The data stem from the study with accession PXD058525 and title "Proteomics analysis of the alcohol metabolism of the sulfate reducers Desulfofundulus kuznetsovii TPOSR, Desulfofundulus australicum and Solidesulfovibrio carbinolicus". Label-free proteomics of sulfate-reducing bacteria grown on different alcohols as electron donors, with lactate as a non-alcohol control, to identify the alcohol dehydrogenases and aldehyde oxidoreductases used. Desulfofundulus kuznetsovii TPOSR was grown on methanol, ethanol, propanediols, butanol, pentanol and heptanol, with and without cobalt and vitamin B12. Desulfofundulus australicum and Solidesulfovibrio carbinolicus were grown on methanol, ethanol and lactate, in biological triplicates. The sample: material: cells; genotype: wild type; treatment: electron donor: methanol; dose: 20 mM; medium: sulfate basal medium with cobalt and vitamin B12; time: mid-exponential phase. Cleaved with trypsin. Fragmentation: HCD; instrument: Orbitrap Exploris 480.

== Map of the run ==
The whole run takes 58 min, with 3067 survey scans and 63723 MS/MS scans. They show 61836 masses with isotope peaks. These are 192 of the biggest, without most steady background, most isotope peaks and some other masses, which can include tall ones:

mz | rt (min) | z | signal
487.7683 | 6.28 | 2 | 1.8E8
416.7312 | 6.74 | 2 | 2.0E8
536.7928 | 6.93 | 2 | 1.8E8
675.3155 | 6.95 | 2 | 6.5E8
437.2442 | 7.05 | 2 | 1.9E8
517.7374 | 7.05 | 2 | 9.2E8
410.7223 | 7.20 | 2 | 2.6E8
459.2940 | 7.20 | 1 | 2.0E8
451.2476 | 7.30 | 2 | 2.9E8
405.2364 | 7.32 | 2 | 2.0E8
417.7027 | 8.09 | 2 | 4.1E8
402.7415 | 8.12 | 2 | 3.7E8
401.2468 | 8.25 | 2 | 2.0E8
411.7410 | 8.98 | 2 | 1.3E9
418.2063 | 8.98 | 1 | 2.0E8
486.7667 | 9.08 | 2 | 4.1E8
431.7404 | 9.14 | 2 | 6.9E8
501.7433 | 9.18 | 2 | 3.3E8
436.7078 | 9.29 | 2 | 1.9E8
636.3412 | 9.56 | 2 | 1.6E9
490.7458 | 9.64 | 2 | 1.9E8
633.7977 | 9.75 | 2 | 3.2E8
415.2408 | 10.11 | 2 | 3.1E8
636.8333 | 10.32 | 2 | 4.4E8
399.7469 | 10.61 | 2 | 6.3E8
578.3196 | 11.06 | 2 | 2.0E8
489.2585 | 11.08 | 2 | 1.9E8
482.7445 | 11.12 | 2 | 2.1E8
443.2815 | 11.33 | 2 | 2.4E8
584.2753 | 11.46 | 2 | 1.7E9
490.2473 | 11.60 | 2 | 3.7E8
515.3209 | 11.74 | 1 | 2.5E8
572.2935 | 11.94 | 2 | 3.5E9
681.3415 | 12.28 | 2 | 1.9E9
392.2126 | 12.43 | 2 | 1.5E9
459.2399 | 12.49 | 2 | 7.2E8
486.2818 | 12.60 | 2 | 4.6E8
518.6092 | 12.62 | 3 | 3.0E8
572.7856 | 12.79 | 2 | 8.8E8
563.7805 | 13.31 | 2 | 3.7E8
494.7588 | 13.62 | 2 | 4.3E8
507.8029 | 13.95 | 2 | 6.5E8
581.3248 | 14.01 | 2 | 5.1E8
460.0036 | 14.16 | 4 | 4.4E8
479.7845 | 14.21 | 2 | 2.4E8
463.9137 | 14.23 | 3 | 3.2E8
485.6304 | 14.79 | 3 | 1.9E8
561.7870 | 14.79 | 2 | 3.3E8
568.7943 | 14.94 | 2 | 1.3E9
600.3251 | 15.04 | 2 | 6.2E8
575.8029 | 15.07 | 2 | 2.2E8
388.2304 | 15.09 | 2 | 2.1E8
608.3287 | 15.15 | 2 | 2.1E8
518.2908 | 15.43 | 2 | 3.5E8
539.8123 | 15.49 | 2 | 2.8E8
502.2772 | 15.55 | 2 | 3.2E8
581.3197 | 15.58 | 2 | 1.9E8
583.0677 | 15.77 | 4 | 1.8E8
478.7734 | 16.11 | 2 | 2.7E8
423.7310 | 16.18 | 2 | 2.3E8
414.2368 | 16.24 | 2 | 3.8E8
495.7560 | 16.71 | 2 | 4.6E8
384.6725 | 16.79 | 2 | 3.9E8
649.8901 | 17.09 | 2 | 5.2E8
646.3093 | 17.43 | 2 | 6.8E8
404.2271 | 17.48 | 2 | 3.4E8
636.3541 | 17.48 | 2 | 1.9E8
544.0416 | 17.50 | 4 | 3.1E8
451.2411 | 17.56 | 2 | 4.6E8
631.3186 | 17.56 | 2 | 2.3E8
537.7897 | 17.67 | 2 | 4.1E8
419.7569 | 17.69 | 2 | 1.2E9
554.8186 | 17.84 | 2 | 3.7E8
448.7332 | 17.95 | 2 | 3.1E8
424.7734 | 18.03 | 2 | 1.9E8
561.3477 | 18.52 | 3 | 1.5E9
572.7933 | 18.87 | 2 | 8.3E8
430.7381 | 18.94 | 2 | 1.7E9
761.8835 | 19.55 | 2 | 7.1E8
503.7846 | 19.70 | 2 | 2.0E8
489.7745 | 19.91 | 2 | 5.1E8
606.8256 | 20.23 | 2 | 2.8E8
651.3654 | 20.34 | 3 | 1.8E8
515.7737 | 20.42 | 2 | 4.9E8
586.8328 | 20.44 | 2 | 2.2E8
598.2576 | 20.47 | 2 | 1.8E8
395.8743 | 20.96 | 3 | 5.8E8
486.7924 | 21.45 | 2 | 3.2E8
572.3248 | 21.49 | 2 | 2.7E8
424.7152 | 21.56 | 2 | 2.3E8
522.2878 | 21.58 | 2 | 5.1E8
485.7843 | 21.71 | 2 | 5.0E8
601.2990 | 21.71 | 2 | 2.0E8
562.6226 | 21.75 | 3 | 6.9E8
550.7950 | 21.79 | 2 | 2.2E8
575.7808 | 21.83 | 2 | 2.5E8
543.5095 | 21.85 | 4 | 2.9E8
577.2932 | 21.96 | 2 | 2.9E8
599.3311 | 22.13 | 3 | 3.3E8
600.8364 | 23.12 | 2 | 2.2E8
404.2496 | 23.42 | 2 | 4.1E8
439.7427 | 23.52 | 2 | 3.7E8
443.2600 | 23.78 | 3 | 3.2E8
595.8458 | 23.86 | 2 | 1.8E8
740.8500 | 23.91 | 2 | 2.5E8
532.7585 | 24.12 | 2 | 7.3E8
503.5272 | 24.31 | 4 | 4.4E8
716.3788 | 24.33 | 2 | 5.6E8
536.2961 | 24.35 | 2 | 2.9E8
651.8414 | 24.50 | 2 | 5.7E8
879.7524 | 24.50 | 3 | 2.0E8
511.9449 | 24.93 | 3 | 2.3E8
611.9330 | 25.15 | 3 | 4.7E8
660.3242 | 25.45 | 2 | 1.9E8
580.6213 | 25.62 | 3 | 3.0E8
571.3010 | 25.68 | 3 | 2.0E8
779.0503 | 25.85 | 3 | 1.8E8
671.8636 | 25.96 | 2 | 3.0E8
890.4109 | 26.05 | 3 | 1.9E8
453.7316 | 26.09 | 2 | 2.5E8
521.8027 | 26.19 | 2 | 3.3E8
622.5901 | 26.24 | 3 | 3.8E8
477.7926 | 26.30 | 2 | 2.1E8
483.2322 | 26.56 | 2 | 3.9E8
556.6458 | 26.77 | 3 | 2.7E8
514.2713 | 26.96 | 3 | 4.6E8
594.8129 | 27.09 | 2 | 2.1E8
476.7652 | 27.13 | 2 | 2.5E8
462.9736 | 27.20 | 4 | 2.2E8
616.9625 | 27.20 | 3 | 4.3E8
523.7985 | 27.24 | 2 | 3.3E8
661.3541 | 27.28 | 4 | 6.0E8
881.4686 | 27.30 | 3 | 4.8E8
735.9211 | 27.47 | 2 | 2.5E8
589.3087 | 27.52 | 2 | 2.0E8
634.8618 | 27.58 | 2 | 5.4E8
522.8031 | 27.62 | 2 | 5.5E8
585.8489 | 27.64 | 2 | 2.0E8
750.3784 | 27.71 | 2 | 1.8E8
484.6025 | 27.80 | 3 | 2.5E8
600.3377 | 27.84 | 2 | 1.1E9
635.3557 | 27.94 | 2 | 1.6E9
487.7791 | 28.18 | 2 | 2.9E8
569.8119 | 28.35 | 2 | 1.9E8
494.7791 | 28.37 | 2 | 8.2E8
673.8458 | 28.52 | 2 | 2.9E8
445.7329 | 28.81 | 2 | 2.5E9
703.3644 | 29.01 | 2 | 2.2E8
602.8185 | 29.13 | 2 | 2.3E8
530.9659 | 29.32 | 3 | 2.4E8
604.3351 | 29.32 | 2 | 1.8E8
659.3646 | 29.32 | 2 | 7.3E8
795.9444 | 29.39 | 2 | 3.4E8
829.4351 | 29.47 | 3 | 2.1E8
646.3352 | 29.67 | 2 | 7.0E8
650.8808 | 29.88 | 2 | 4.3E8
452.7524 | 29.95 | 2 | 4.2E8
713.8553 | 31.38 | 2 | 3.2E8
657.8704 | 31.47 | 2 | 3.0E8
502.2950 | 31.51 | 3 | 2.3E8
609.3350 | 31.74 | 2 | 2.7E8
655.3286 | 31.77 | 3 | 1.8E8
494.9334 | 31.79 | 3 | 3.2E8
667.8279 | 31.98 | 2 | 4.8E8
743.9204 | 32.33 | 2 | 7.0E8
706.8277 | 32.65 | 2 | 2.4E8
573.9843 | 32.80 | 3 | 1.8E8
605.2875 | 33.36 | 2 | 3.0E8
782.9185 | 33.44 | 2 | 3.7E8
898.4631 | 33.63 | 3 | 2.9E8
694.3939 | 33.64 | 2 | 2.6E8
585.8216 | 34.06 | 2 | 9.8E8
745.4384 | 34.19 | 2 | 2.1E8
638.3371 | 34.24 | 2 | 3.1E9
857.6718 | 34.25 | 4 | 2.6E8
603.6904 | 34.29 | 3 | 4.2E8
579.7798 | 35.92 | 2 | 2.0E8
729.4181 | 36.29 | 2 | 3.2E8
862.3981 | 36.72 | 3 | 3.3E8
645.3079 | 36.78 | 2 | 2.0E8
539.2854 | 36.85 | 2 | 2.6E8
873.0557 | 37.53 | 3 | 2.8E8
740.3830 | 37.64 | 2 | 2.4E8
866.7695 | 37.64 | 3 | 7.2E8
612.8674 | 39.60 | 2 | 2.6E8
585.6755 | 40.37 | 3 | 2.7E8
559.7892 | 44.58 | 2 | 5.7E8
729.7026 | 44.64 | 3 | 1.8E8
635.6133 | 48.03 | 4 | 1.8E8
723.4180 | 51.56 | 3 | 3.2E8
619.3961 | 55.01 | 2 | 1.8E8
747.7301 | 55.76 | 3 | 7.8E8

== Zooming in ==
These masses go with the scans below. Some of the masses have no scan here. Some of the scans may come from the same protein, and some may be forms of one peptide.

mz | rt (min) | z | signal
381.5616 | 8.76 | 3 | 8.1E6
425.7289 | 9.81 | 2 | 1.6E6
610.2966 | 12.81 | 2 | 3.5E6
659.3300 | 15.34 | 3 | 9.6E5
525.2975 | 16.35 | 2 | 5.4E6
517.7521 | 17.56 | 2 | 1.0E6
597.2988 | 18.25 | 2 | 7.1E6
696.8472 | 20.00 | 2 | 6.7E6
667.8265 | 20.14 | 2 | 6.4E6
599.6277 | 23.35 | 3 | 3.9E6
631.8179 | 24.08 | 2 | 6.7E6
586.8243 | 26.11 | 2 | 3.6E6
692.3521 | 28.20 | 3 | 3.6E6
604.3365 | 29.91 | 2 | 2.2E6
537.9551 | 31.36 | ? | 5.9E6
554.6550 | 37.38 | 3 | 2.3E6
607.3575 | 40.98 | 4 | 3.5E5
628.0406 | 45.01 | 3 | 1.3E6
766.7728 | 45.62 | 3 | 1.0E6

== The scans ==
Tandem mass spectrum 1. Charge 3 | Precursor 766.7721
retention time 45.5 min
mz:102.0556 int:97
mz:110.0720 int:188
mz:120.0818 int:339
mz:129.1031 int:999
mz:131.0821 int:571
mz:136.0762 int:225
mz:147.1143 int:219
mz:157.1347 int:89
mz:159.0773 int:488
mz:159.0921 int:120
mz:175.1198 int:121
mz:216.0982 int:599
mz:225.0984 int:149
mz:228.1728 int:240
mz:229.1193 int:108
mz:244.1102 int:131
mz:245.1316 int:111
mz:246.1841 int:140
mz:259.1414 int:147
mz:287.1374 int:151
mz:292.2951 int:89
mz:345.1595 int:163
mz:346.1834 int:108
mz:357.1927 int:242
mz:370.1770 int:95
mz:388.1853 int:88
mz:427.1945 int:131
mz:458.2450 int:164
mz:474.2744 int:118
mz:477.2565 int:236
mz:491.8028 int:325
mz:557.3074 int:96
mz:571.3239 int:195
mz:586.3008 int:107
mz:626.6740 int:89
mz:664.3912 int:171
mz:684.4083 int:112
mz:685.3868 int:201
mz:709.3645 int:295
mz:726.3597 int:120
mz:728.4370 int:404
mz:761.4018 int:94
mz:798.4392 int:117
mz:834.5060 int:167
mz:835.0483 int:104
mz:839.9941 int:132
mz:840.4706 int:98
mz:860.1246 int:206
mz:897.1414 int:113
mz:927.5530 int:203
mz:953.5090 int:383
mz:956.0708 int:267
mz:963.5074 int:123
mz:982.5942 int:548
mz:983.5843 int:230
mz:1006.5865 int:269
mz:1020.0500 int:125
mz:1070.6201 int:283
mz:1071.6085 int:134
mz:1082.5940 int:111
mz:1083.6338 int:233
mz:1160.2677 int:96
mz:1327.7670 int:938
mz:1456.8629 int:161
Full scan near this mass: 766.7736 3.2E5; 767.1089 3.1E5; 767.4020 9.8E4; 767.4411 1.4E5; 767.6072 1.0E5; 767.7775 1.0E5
Plausible peptides:
1. SAGATGWIVKPFTPDQLLAVVK 99%
Source protein: Response regulator (C3Y92_08805, A0A4P6HQ40, Solidesulfovibrio carbinolicus)
Annotation:
147.1143	y1
246.1841	y2
982.5942	y9
491.8028	y9^2
1083.6338	y10
1327.7670	y12
664.3912	y12^2
728.4370	y13^2
834.5060	y15^2
927.5530	y16^2
956.0708	y17^2
1006.5865	y18^2
1070.6201	y20^2
159.0773	b2
216.0982	b3
287.1374	b4
388.1853	b5
129.1031	y1-H2O
228.1728	y2-H2O
370.1770	b5-H2O
427.1945	b6-H2O
726.3597	b8-H2O
953.5090	b10-H2O
131.0821	a2
259.1414	a4
244.1102	int GW
245.1316	int PF
345.1595	int TGW
357.1927	int GWI
458.2450	int TGWI
474.2744	int KPFT
120.0818	imm F
159.0921	imm W

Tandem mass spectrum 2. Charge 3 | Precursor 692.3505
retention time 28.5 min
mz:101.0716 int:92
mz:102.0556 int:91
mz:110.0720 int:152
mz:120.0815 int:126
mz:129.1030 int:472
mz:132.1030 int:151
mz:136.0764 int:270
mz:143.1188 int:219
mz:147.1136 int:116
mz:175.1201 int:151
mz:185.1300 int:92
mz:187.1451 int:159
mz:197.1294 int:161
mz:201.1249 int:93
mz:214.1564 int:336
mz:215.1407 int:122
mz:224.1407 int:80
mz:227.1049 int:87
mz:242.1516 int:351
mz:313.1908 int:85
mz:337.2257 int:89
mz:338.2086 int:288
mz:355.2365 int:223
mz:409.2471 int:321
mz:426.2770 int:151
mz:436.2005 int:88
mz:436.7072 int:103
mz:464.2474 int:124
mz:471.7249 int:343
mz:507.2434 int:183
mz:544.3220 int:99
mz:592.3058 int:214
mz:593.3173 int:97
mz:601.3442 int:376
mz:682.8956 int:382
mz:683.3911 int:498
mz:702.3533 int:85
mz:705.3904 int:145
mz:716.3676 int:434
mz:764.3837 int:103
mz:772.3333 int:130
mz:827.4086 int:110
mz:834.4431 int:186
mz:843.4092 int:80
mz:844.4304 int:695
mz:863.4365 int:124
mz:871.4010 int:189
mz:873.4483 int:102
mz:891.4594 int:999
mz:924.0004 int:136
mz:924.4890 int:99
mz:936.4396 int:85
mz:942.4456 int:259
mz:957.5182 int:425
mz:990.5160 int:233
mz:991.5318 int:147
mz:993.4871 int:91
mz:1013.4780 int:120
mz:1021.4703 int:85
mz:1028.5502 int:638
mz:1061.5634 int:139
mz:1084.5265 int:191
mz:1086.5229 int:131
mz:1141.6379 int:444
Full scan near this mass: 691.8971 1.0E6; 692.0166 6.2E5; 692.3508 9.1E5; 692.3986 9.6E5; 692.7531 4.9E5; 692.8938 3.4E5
Plausible peptides:
1. TMHATTEVAAAVGEIQTSTR via the M+1 peak 99%
Source protein: Chemotaxis protein (C3Y92_04050, A0A4P6HIS8, Solidesulfovibrio carbinolicus)
Annotation:
175.1201	y1
464.2474	y4
592.3058	y5
705.3904	y6
834.4431	y7
891.4594	y8
990.5160	y9
1061.5634	y10
716.3676	y14^2
772.3333	b7
871.4010	b8
436.2005	b8^2
942.4456	b9
471.7249	b9^2
1013.4780	b10
507.2434	b10^2
1084.5265	b11
873.4483	y8-H2O
593.3173	y12-H2O^2
844.4304	y17-NH3^2
843.4092	a8
242.1516	int VAA
313.1908	int VAAA
101.0716	imm Q
102.0556	imm E
110.0720	imm H

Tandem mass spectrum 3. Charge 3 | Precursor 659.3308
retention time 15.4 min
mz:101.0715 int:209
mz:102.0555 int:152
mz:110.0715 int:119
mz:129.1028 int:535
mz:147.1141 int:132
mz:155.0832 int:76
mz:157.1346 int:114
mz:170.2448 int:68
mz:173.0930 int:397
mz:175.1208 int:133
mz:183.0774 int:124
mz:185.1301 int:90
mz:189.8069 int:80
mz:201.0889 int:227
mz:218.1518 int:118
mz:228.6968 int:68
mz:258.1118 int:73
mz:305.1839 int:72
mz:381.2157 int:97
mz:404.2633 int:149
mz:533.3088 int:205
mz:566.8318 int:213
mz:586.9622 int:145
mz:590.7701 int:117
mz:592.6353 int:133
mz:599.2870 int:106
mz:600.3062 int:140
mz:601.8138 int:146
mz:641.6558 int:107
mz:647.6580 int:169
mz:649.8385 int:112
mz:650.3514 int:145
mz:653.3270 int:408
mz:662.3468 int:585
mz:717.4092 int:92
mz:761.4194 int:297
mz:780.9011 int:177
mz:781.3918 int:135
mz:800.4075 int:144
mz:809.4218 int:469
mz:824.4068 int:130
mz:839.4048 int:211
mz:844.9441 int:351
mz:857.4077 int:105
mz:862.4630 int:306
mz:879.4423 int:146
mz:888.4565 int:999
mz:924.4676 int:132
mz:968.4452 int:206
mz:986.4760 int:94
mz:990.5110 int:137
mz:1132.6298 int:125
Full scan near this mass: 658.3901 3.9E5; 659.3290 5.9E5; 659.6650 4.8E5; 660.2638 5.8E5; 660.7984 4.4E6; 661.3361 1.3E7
Plausible peptides:
1. EASAGGREVEQTVEETRK 99%
Source protein: Chemotaxis protein (C3Y92_04050, A0A4P6HIS8, Solidesulfovibrio carbinolicus)
Annotation:
147.1141	y1
404.2633	y3
533.3088	y4
662.3468	y5
761.4194	y6
381.2157	y6^2
862.4630	y7
990.5110	y8
780.9011	y13^2
809.4218	y14^2
844.9441	y15^2
888.4565	y16^2
592.6353	y16^3
201.0889	b2
857.4077	b9
986.4760	b10
129.1028	y1-H2O
800.4075	y14-H2O^2
879.4423	y16-H2O^2
183.0774	b2-H2O
839.4048	b9-H2O
968.4452	b10-H2O
599.2870	b12-H2O^2
102.0555	a1
173.0930	a2
653.3270	precursor-H2O^3
258.1118	int EQ
101.0715	imm Q

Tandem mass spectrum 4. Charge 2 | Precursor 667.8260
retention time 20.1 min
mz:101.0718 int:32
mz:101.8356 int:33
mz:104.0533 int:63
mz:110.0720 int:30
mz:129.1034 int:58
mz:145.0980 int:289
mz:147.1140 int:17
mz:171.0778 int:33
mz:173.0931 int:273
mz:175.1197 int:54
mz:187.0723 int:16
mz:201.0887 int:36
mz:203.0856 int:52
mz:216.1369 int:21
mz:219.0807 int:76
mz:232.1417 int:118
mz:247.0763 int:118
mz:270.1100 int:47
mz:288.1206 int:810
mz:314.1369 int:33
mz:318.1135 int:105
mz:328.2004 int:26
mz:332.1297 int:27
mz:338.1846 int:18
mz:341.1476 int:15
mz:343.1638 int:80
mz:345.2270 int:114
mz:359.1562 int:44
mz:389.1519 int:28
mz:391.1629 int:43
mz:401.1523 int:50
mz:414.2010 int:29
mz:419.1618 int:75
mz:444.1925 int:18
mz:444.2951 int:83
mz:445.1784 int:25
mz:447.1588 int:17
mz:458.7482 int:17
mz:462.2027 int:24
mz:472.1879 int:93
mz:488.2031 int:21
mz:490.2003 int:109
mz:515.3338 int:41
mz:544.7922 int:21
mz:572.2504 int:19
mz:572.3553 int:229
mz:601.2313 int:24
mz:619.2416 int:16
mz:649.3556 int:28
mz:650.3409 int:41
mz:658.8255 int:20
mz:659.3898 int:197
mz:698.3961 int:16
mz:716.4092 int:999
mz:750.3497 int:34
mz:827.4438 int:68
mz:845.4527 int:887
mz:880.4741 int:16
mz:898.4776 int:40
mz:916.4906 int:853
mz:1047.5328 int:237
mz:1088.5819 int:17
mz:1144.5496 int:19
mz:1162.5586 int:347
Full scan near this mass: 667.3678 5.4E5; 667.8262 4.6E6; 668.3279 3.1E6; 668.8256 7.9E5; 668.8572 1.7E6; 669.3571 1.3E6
Plausible peptides:
1. TADMAEGSGAVLGR 99%
Source protein: Chemotaxis protein (C3Y92_04050, A0A4P6HIS8, Solidesulfovibrio carbinolicus)
Annotation:
175.1197	y1
232.1417	y2
345.2270	y3
444.2951	y4
515.3338	y5
572.3553	y6
659.3898	y7
716.4092	y8
845.4527	y9
916.4906	y10
458.7482	y10^2
1047.5328	y11
1162.5586	y12
173.0931	b2
288.1206	b3
419.1618	b4
490.2003	b5
619.2416	b6
328.2004	y3-NH3
698.3961	y8-H2O
827.4438	y9-H2O
898.4776	y10-H2O
1144.5496	y12-H2O
270.1100	b3-H2O
401.1523	b4-H2O
472.1879	b5-H2O
601.2313	b6-H2O
145.0980	a2
462.2027	a5
658.8255	precursor-H2O^2
187.0723	int AD
201.0887	int AE
203.0856	int MA
219.0807	int DM-CO
247.0763	int DM
318.1135	int ADM
332.1297	int MAE
389.1519	int ADMA
447.1588	int DMAE
104.0533	imm M

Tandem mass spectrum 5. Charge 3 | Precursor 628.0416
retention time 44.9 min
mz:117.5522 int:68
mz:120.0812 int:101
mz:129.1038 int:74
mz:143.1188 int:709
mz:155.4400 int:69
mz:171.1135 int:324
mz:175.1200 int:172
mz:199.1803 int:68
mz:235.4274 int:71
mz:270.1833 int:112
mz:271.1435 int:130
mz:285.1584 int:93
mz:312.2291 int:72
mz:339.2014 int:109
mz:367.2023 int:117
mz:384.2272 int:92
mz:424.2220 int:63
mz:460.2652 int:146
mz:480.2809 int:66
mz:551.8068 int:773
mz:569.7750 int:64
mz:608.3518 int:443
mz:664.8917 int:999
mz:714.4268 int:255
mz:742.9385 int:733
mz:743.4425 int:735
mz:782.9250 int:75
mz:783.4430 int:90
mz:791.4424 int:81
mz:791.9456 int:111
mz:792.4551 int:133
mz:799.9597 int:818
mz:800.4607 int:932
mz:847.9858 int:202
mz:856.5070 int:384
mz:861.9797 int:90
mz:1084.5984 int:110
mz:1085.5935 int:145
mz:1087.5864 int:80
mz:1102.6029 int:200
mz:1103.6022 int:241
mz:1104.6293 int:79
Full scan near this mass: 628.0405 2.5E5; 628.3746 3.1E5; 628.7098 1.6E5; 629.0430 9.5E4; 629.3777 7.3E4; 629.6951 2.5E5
Plausible peptides:
1. GILNGVIIPIFVADRER 99%
Source protein: Chemotaxis protein (C3Y92_04050, A0A4P6HIS8, Solidesulfovibrio carbinolicus)
Annotation:
175.1200	y1
460.2652	y3
1102.6029	y9
551.8068	y9^2
608.3518	y10^2
664.8917	y11^2
714.4268	y12^2
742.9385	y13^2
799.9597	y14^2
856.5070	y15^2
171.1135	b2
1084.5984	y9-H2O
791.4424	y14-NH3^2
847.9858	y15-NH3^2
143.1188	a2
270.1833	int GVI
271.1435	int NGV
285.1584	int LNG
384.2272	int LNGV
120.0812	imm F
743.4425	y13^2 iso1
791.9456	y14-NH3^2 iso1
800.4607	y14^2 iso1
1085.5935	y9-H2O iso1
1103.6022	y9 iso1

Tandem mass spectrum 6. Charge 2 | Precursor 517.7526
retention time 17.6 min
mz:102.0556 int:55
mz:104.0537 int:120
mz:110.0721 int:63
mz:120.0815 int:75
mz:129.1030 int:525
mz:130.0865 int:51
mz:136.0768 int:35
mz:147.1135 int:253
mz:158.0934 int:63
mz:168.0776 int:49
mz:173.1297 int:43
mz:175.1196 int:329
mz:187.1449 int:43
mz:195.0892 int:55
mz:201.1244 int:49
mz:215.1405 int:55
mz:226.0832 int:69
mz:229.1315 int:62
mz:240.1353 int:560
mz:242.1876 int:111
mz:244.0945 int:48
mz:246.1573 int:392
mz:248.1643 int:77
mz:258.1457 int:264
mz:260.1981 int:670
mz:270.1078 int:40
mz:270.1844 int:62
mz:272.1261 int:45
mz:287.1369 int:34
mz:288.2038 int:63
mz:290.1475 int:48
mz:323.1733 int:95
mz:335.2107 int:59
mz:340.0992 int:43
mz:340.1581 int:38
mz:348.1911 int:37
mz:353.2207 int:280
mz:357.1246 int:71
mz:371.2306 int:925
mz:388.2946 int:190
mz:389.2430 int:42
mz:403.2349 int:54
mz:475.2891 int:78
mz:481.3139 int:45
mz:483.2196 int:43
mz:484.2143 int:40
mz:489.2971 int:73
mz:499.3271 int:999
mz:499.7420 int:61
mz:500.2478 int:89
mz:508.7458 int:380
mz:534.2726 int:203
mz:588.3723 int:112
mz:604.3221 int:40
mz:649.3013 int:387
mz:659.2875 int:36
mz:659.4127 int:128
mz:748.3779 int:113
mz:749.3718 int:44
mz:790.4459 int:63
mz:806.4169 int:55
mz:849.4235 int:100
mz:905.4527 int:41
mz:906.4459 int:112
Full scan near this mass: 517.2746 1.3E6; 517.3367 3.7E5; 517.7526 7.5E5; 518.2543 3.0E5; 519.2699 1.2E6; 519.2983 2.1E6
Plausible peptides:
1. QGTVDMIDR 99%
Source protein: Chemotaxis protein (C3Y92_04050, A0A4P6HIS8, Solidesulfovibrio carbinolicus)
Annotation:
175.1196	y1
290.1475	y2
403.2349	y3
534.2726	y4
649.3013	y5
748.3779	y6
849.4235	y7
906.4459	y8
287.1369	b3
168.0776	b2-H2O
270.1078	b3-NH3
483.2196	b5-H2O
484.2143	b5-NH3
158.0934	a2
508.7458	precursor-H2O^2
240.1353	int GTV-H2O
258.1457	int GTV
104.0537	imm M

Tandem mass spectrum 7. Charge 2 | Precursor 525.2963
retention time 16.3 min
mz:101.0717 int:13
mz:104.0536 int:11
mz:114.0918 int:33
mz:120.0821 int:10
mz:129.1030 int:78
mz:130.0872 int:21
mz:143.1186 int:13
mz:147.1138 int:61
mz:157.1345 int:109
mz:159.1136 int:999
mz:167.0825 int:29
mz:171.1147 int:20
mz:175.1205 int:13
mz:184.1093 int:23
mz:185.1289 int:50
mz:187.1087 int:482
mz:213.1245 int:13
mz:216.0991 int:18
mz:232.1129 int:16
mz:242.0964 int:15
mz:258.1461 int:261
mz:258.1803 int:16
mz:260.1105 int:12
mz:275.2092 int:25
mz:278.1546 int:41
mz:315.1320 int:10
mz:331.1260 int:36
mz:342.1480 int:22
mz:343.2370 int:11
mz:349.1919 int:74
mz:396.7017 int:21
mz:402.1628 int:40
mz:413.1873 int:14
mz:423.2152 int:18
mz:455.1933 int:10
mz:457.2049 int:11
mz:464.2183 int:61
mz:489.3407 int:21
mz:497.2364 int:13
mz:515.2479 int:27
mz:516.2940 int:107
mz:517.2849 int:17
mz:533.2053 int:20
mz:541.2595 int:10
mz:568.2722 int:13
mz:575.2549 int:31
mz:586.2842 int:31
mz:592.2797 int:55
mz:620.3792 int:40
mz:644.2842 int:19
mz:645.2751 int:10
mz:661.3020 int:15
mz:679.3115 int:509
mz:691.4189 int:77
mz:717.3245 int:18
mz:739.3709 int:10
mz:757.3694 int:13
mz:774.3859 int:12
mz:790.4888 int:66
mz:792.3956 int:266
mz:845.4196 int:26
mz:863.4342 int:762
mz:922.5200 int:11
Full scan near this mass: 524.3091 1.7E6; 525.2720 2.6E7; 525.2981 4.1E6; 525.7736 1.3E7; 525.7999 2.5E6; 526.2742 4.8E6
Plausible peptides:
1. QMVAMTLKK 90%
Source protein: Response regulator (C3Y92_08805, A0A4P6HQ40, Solidesulfovibrio carbinolicus)
Annotation:
147.1138	y1
275.2092	y2
489.3407	y4
620.3792	y5
691.4189	y6
790.4888	y7
260.1105	b2
129.1030	y1-H2O
130.0872	y1-NH3
258.1803	y2-NH3
242.0964	b2-H2O
342.1480	b3-NH3
413.1873	b4-NH3
644.2842	b6-H2O
645.2751	b6-NH3
757.3694	b7-H2O
101.0717	a1
232.1129	a2
516.2940	precursor-H2O^2
104.0536	imm M
Likely co-fragmented peptide: SVALSQDAMK, 2+, precursor 525.27. Ions: b2 187.1087, b3 258.1461, y2 278.1546, y3 349.1919, y4 464.2183, y5 592.2797, y6 679.3115, y7 792.3956, y8 863.4342

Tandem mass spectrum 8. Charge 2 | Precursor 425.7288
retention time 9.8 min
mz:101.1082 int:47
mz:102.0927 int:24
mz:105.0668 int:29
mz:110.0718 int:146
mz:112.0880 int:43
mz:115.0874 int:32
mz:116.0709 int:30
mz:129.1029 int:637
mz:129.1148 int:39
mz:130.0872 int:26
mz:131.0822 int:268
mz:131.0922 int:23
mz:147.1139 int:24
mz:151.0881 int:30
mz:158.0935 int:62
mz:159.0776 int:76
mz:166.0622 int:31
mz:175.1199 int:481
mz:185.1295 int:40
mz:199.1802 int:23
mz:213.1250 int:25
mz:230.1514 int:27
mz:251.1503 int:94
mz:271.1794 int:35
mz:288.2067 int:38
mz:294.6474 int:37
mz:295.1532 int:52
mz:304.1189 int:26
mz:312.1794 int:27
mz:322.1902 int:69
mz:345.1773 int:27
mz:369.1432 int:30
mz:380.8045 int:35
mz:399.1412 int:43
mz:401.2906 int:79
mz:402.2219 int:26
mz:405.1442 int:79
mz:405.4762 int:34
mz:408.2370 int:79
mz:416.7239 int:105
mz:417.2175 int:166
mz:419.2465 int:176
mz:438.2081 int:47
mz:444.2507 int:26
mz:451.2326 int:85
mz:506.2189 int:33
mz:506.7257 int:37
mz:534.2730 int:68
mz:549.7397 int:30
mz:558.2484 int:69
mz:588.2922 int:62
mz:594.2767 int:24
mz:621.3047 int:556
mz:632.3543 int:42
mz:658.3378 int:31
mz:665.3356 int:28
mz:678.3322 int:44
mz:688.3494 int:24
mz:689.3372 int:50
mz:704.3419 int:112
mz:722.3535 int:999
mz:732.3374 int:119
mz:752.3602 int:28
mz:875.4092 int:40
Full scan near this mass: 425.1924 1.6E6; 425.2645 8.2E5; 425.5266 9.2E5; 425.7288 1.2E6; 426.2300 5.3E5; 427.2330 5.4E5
Plausible peptides:
1. KTSDMLR 99%
Source protein: Chemotaxis protein (C3Y92_04050, A0A4P6HIS8, Solidesulfovibrio carbinolicus)
Annotation:
175.1199	y1
288.2067	y2
419.2465	y3
534.2730	y4
621.3047	y5
722.3535	y6
230.1514	b2
158.0935	y1-NH3
271.1794	y2-NH3
402.2219	y3-NH3
704.3419	y6-H2O
213.1250	b2-NH3
101.1082	a1
416.7239	precursor-H2O^2
417.2175	precursor-NH3^2
112.0880	imm R-NH3
129.1148	imm R

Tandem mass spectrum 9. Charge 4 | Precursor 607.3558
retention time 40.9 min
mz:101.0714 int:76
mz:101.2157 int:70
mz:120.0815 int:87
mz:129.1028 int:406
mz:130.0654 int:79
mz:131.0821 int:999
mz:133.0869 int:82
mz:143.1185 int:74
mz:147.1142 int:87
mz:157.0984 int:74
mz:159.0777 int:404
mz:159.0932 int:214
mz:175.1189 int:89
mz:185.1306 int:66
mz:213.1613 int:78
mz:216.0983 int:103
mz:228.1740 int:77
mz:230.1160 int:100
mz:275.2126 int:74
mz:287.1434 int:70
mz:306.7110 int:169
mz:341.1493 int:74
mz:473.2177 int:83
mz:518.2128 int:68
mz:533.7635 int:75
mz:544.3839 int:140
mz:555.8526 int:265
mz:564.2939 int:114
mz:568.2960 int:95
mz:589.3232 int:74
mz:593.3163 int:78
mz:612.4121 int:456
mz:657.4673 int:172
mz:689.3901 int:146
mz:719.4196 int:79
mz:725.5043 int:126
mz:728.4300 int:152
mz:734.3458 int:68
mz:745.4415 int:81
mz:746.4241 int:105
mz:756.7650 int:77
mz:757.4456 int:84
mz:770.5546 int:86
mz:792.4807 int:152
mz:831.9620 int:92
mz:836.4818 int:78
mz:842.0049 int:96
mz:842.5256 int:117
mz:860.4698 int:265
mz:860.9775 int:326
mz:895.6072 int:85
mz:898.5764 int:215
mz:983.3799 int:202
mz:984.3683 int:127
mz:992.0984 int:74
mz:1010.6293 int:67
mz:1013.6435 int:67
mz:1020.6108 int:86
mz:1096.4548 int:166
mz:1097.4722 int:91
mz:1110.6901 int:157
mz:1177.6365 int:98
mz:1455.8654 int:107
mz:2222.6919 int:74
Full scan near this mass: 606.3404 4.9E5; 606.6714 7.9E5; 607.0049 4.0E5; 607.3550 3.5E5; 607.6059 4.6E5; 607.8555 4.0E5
Compared with scan 1, the neutral mass is about 128.10 Da heavier. Shared peaks include that scan's b2, b3 and y1. Shifted by that mass, divided by the ion's charge: scan 1's y9 to 1110.6901 (y10 here), y9^2 to 555.8526 (y10^2 here), y12 to 1455.8654 (y13 here), y12^2 to 728.4300 (y13^2 here), y13^2 to 792.4807 (y14^2 here).
Plausible peptides:
1. SAGATGWIVKPFTPDQLLAVVKK 99%
Source protein: Response regulator (C3Y92_08805, A0A4P6HQ40, Solidesulfovibrio carbinolicus)
Annotation:
147.1142	y1
275.2126	y2
544.3839	y5
657.4673	y6
770.5546	y7
1013.6435	y9
1110.6901	y10
555.8526	y10^2
1455.8654	y13
728.4300	y13^2
792.4807	y14^2
842.0049	y15^2
756.7650	y21^3
159.0777	b2
216.0983	b3
129.1028	y1-H2O
719.4196	y13-H2O^2
131.0821	a2
230.1160	int GAT
341.1493	int PDQ
101.0714	imm Q
120.0815	imm F
159.0932	imm W

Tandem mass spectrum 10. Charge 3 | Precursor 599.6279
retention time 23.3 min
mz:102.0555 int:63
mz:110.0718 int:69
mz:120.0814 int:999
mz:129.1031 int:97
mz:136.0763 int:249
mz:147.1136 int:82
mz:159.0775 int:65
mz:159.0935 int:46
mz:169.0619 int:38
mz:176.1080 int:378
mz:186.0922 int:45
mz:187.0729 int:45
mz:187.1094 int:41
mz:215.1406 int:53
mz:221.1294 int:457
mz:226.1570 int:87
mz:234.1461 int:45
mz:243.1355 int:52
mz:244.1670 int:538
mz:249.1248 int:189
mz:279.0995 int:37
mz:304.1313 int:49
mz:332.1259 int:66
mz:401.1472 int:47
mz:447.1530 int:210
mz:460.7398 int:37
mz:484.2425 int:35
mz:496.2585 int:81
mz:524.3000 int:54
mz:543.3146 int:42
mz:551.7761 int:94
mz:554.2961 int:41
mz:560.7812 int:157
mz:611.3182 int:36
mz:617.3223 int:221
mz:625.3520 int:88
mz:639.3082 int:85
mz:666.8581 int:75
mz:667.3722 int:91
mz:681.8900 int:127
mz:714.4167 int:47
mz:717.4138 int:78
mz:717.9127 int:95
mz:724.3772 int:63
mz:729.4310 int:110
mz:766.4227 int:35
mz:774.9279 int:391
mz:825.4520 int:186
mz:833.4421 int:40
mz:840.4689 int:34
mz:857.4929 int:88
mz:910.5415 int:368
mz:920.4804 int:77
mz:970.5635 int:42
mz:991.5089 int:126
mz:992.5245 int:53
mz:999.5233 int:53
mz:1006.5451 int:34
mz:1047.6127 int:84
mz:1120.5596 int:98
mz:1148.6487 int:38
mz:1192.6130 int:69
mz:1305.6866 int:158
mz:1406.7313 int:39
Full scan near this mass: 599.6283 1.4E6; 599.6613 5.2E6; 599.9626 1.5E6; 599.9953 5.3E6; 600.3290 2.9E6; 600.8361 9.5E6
Plausible peptides:
1. EGYDVIEASDGKDALSK 99%
Source protein: Response regulator (C3Y92_08805, A0A4P6HQ40, Solidesulfovibrio carbinolicus)
Annotation:
147.1136	y1
234.1461	y2
833.4421	y8
920.4804	y9
460.7398	y9^2
991.5089	y10
496.2585	y10^2
1120.5596	y11
560.7812	y11^2
617.3223	y12^2
666.8581	y13^2
724.3772	y14^2
187.0729	b2
129.1031	y1-H2O
551.7761	y11-H2O^2
169.0619	b2-H2O
332.1259	b3-H2O
447.1530	b4-H2O
102.0555	a1
159.0775	a2
136.0763	imm Y

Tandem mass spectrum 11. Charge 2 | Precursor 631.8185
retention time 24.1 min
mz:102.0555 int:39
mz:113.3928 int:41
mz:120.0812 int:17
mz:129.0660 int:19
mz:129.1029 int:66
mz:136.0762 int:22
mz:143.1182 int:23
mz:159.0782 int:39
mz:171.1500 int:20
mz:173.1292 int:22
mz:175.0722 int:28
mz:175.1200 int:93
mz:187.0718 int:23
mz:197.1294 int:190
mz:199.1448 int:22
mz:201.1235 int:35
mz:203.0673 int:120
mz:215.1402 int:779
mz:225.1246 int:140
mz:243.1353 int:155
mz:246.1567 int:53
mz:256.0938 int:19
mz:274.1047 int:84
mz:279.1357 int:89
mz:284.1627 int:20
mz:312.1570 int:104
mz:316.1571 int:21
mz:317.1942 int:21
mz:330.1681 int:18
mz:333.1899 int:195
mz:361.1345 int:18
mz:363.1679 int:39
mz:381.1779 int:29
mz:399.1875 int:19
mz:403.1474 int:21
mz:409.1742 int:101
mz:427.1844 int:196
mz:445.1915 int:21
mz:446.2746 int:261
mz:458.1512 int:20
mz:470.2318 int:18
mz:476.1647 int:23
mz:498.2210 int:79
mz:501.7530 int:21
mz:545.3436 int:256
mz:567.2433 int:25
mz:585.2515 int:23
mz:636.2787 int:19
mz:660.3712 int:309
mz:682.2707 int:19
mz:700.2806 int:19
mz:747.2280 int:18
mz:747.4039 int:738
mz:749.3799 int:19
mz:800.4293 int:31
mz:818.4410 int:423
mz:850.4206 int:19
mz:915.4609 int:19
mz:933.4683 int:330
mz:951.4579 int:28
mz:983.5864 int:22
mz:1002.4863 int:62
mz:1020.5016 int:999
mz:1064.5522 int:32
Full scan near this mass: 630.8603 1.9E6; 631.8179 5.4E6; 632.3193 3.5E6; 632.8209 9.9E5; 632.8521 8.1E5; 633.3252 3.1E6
Plausible peptides:
1. ELSDASDVLSAR 99%
Source protein: Chemotaxis protein (C3Y92_04050, A0A4P6HIS8, Solidesulfovibrio carbinolicus)
Annotation:
175.1200	y1
246.1567	y2
333.1899	y3
446.2746	y4
545.3436	y5
660.3712	y6
747.4039	y7
818.4410	y8
933.4683	y9
1020.5016	y10
243.1353	b2
330.1681	b3
445.1915	b4
800.4293	y8-H2O
915.4609	y9-H2O
1002.4863	y10-H2O
501.7530	y10-H2O^2
225.1246	b2-H2O
312.1570	b3-H2O
427.1844	b4-H2O
498.2210	b5-H2O
585.2515	b6-H2O
700.2806	b7-H2O
102.0555	a1
215.1402	a2
159.0782	int AS
173.1292	int LS-CO
175.0722	int SD-CO
187.0718	int DA
201.1235	int LS
203.0673	int SD
256.0938	int SDA-H2O
274.1047	int SDA
361.1345	int SDAS

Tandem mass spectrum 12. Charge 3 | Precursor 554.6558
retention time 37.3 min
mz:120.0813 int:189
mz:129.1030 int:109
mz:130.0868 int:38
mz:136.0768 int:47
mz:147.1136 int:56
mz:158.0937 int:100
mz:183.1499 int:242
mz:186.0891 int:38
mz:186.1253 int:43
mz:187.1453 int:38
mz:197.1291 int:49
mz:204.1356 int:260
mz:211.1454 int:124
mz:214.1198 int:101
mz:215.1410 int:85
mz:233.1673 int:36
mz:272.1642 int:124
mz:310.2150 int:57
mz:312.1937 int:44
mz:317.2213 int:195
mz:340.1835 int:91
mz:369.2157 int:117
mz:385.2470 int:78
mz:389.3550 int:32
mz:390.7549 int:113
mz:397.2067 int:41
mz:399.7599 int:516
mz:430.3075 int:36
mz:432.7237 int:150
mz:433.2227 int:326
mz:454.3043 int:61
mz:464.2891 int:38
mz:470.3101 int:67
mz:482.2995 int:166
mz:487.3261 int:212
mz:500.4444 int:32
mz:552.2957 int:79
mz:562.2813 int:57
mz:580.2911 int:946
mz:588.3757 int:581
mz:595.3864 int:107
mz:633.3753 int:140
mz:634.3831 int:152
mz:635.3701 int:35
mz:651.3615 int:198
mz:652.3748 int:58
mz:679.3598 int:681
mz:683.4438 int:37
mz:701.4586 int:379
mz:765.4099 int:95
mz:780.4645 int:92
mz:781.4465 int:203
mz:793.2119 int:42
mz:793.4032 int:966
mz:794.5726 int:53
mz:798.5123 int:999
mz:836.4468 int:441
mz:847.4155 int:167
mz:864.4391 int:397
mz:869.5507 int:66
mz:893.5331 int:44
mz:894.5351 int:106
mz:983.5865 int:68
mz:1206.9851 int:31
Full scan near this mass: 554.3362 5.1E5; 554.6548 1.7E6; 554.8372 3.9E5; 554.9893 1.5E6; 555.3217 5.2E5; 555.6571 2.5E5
Plausible peptides:
1. RFEFVNAPLTGILGK 99%
Source protein: Chemotaxis protein (C3Y92_04050, A0A4P6HIS8, Solidesulfovibrio carbinolicus)
Annotation:
147.1136	y1
204.1356	y2
317.2213	y3
430.3075	y4
487.3261	y5
588.3757	y6
701.4586	y7
798.5123	y8
399.7599	y8^2
869.5507	y9
983.5865	y10
433.2227	b3
580.2911	b4
679.3598	b5
340.1835	b5^2
793.4032	b6
397.2067	b6^2
864.4391	b7
432.7237	b7^2
129.1030	y1-H2O
130.0868	y1-NH3
186.1253	y2-H2O
683.4438	y7-H2O
390.7549	y8-H2O^2
562.2813	b4-H2O
847.4155	b7-NH3
552.2957	a4
651.3615	a5
765.4099	a6
836.4468	a7
158.0937	int NA-CO
183.1499	int PL-CO
186.0891	int NA
187.1453	int LT-CO
197.1291	int LT-H2O
211.1454	int PL
214.1198	int VN
215.1410	int LT
272.1642	int LTG
312.1937	int PLT
369.2157	int PLTG
385.2470	int LTGI
482.2995	int PLTGI
595.3864	int PLTGIL
120.0813	imm F

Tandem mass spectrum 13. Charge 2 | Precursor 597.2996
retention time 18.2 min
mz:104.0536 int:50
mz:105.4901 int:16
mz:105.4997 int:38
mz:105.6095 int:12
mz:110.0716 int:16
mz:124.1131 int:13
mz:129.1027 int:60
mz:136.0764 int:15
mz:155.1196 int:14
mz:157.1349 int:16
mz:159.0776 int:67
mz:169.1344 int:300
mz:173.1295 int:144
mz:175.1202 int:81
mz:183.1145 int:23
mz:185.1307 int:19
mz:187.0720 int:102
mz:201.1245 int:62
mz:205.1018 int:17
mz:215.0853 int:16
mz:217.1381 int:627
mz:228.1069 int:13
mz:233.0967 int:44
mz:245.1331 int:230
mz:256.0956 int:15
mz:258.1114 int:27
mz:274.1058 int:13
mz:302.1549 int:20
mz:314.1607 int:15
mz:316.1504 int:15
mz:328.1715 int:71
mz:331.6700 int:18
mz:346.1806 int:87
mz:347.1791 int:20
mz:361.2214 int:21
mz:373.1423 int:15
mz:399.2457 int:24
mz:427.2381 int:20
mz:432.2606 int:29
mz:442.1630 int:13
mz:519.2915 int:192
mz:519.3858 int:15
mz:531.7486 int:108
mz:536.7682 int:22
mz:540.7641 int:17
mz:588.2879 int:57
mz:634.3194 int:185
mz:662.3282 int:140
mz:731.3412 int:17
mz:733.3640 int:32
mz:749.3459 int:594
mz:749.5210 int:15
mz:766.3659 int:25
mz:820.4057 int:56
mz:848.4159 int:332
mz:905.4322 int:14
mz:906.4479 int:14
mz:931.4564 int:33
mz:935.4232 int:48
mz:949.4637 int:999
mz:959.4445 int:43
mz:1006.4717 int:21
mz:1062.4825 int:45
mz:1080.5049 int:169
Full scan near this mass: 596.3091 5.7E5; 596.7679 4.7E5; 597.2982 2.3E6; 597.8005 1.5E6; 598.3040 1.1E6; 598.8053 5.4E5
Plausible peptides:
1. IMTVDDSASVR 99%
Source protein: Response regulator (C3Y92_08805, A0A4P6HQ40, Solidesulfovibrio carbinolicus)
Annotation:
175.1202	y1
361.2214	y3
432.2606	y4
519.2915	y5
634.3194	y6
749.3459	y7
848.4159	y8
949.4637	y9
1080.5049	y10
245.1331	b2
346.1806	b3
731.3412	y7-H2O
931.4564	y9-H2O
531.7486	y10-H2O^2
328.1715	b3-H2O
427.2381	b4-H2O
217.1381	a2
588.2879	precursor-H2O^2
159.0776	int SA
173.1295	int TV-CO
183.1145	int TV-H2O
201.1245	int TV
205.1018	int MT-CO
215.0853	int MT-H2O
233.0967	int MT
256.0956	int DSA-H2O
274.1058	int DSA
316.1504	int TVD
104.0536	imm M
Likely co-fragmented peptide: DAADSAPAFGDR, 2+, precursor 596.77. Ions: b2 187.0720, b3 258.1114, y6 662.3282, y7 733.3640, y9 935.4232

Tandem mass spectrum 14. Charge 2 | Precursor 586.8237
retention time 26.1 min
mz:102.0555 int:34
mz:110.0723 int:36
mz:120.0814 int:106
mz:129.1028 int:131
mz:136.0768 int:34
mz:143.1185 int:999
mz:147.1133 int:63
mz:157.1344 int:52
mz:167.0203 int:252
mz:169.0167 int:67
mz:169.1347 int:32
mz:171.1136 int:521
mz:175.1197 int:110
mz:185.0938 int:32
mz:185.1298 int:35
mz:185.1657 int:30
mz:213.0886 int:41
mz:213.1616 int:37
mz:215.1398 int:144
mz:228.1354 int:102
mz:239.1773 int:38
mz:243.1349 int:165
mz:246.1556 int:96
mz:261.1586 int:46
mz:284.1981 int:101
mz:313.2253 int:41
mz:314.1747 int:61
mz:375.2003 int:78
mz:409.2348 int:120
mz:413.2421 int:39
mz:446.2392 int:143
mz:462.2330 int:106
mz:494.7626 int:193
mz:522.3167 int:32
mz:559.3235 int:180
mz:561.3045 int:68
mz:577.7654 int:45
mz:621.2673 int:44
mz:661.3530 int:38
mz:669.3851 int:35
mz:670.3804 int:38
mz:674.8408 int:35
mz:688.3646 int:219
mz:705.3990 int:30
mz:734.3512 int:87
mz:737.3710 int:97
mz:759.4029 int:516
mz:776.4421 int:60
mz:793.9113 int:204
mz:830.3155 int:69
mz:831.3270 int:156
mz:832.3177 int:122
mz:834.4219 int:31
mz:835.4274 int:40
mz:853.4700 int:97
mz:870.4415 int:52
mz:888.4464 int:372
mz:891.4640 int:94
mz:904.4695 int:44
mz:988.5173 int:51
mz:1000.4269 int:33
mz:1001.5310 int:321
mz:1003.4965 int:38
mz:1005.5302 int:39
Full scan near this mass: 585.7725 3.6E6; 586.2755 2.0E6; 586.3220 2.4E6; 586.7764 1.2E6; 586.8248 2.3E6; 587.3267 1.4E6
Plausible peptides:
1. AVLEAELAEAR via the M+1 peak 90%
Annotation:
175.1197	y1
246.1556	y2
375.2003	y3
446.2392	y4
559.3235	y5
688.3646	y6
759.4029	y7
888.4464	y8
1001.5310	y9
171.1136	b2
284.1981	b3
413.2421	b4
870.4415	y8-H2O
143.1185	a2
157.1344	int LA-CO
185.1298	int LA
185.1657	int VL-CO
213.1616	int VL
215.1398	int LE-CO
243.1349	int LE
314.1747	int LEA
102.0555	imm E

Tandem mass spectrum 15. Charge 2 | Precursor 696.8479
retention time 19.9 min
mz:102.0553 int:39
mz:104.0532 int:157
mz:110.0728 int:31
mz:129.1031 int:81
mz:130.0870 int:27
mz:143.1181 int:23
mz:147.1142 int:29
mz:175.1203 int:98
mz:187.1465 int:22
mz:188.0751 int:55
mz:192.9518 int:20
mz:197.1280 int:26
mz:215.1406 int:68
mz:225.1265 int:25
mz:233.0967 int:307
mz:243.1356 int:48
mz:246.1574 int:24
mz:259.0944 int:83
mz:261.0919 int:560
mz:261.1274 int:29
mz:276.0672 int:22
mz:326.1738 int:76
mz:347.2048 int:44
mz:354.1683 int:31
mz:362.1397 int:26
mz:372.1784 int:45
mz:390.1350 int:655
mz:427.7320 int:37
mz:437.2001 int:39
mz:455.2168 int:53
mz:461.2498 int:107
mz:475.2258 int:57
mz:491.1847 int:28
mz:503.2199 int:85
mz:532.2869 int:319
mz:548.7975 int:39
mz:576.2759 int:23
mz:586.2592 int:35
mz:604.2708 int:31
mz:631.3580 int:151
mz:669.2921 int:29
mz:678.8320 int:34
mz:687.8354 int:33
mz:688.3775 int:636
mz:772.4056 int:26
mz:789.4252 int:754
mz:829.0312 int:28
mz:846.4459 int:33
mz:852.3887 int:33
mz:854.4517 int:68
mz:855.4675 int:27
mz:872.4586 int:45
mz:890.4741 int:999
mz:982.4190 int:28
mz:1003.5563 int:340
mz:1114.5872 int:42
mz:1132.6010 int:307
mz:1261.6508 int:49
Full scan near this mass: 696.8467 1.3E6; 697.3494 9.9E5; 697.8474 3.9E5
Plausible peptides:
1. MEELTTGVANTAR 99%
Source protein: Chemotaxis protein (C3Y92_04050, A0A4P6HIS8, Solidesulfovibrio carbinolicus)
Annotation:
175.1203	y1
246.1574	y2
347.2048	y3
461.2498	y4
532.2869	y5
631.3580	y6
688.3775	y7
789.4252	y8
890.4741	y9
1003.5563	y10
1132.6010	y11
1261.6508	y12
261.0919	b2
390.1350	b3
503.2199	b4
604.2708	b5
772.4056	y8-NH3
872.4586	y9-H2O
1114.5872	y11-H2O
586.2592	b5-H2O
233.0967	a2
362.1397	a3
475.2258	a4
576.2759	a5
687.8354	precursor-H2O^2
187.1465	int LT-CO
197.1280	int LT-H2O
215.1406	int LT
225.1265	int EL-H2O
243.1356	int EL
259.0944	int EE
354.1683	int EEL-H2O
372.1784	int EEL
102.0553	imm E
104.0532	imm M

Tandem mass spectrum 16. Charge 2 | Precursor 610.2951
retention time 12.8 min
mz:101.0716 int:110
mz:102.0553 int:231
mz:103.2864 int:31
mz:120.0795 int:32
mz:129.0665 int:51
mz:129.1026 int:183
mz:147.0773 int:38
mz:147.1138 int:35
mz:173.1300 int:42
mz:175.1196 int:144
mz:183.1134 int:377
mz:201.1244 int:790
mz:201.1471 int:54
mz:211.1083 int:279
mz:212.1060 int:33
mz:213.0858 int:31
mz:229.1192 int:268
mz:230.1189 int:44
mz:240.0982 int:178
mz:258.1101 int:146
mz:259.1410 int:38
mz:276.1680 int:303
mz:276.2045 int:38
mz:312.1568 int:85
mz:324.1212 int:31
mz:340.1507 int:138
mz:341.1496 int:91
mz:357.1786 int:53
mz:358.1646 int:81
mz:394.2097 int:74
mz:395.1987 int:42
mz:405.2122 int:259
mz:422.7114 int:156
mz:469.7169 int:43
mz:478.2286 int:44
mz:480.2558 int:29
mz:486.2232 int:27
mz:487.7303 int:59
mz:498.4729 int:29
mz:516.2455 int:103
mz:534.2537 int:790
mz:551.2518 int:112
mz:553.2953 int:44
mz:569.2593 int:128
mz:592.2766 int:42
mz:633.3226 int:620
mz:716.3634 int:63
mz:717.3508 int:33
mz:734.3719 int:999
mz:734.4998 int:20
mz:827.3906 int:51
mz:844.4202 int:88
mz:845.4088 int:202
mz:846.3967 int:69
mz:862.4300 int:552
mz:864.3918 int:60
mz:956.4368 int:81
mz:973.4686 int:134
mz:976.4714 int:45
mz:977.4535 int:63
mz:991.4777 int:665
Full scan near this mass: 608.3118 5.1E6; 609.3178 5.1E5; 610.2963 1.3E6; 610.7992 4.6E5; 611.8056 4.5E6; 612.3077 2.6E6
Plausible peptides:
1. EVEQTVEETR 99%
Source protein: Chemotaxis protein (C3Y92_04050, A0A4P6HIS8, Solidesulfovibrio carbinolicus)
Annotation:
175.1196	y1
276.1680	y2
405.2122	y3
534.2537	y4
633.3226	y5
734.3719	y6
862.4300	y7
991.4777	y8
229.1192	b2
358.1646	b3
486.2232	b4
259.1410	y2-NH3
516.2455	y4-H2O
716.3634	y6-H2O
717.3508	y6-NH3
844.4202	y7-H2O
845.4088	y7-NH3
422.7114	y7-H2O^2
973.4686	y8-H2O
487.7303	y8-NH3^2
211.1083	b2-H2O
340.1507	b3-H2O
569.2593	b5-H2O
102.0553	a1
201.1244	a2
240.0982	int EQ-H2O
258.1101	int EQ
357.1786	int VEQ
101.0716	imm Q

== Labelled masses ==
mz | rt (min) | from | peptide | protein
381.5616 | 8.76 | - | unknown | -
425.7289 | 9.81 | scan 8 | KTSDMLR | Chemotaxis protein (A0A4P6HIS8)
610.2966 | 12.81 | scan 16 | EVEQTVEETR | Chemotaxis protein (A0A4P6HIS8)
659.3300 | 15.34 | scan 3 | EASAGGREVEQTVEETRK | Chemotaxis protein (A0A4P6HIS8)
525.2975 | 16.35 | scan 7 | QMVAMTLKK | Response regulator (A0A4P6HQ40)
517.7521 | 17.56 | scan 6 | QGTVDMIDR | Chemotaxis protein (A0A4P6HIS8)
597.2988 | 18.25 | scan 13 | IMTVDDSASVR | Response regulator (A0A4P6HQ40)
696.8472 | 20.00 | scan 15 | MEELTTGVANTAR | Chemotaxis protein (A0A4P6HIS8)
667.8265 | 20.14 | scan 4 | TADMAEGSGAVLGR | Chemotaxis protein (A0A4P6HIS8)
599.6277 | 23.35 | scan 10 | EGYDVIEASDGKDALSK | Response regulator (A0A4P6HQ40)
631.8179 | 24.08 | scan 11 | ELSDASDVLSAR | Chemotaxis protein (A0A4P6HIS8)
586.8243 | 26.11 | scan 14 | AVLEAELAEAR via the M+1 peak | -
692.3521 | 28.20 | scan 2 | TMHATTEVAAAVGEIQTSTR via the M+1 peak | Chemotaxis protein (A0A4P6HIS8)
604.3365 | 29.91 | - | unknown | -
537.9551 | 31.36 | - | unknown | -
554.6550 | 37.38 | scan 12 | RFEFVNAPLTGILGK | Chemotaxis protein (A0A4P6HIS8)
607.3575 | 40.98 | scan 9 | SAGATGWIVKPFTPDQLLAVVKK | Response regulator (A0A4P6HQ40)
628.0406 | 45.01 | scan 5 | GILNGVIIPIFVADRER | Chemotaxis protein (A0A4P6HIS8)
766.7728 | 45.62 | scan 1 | SAGATGWIVKPFTPDQLLAVVK | Response regulator (A0A4P6HQ40)

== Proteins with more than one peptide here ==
- Scans 1, 7, 9, 10 and 13: 5 peptides of Response regulator (C3Y92_08805, A0A4P6HQ40, Solidesulfovibrio carbinolicus). These scans cover residues 5-41 and 95-117 of its 120 residues.
- Scans 2, 3, 4, 5, 6, 8, 11, 12, 15 and 16: 10 peptides of Chemotaxis protein (C3Y92_04050, A0A4P6HIS8, Solidesulfovibrio carbinolicus). These scans cover residues 38-46, 50-56, 267-298, 401-425, 461-478, 549-568 and 584-597 of its 671 residues.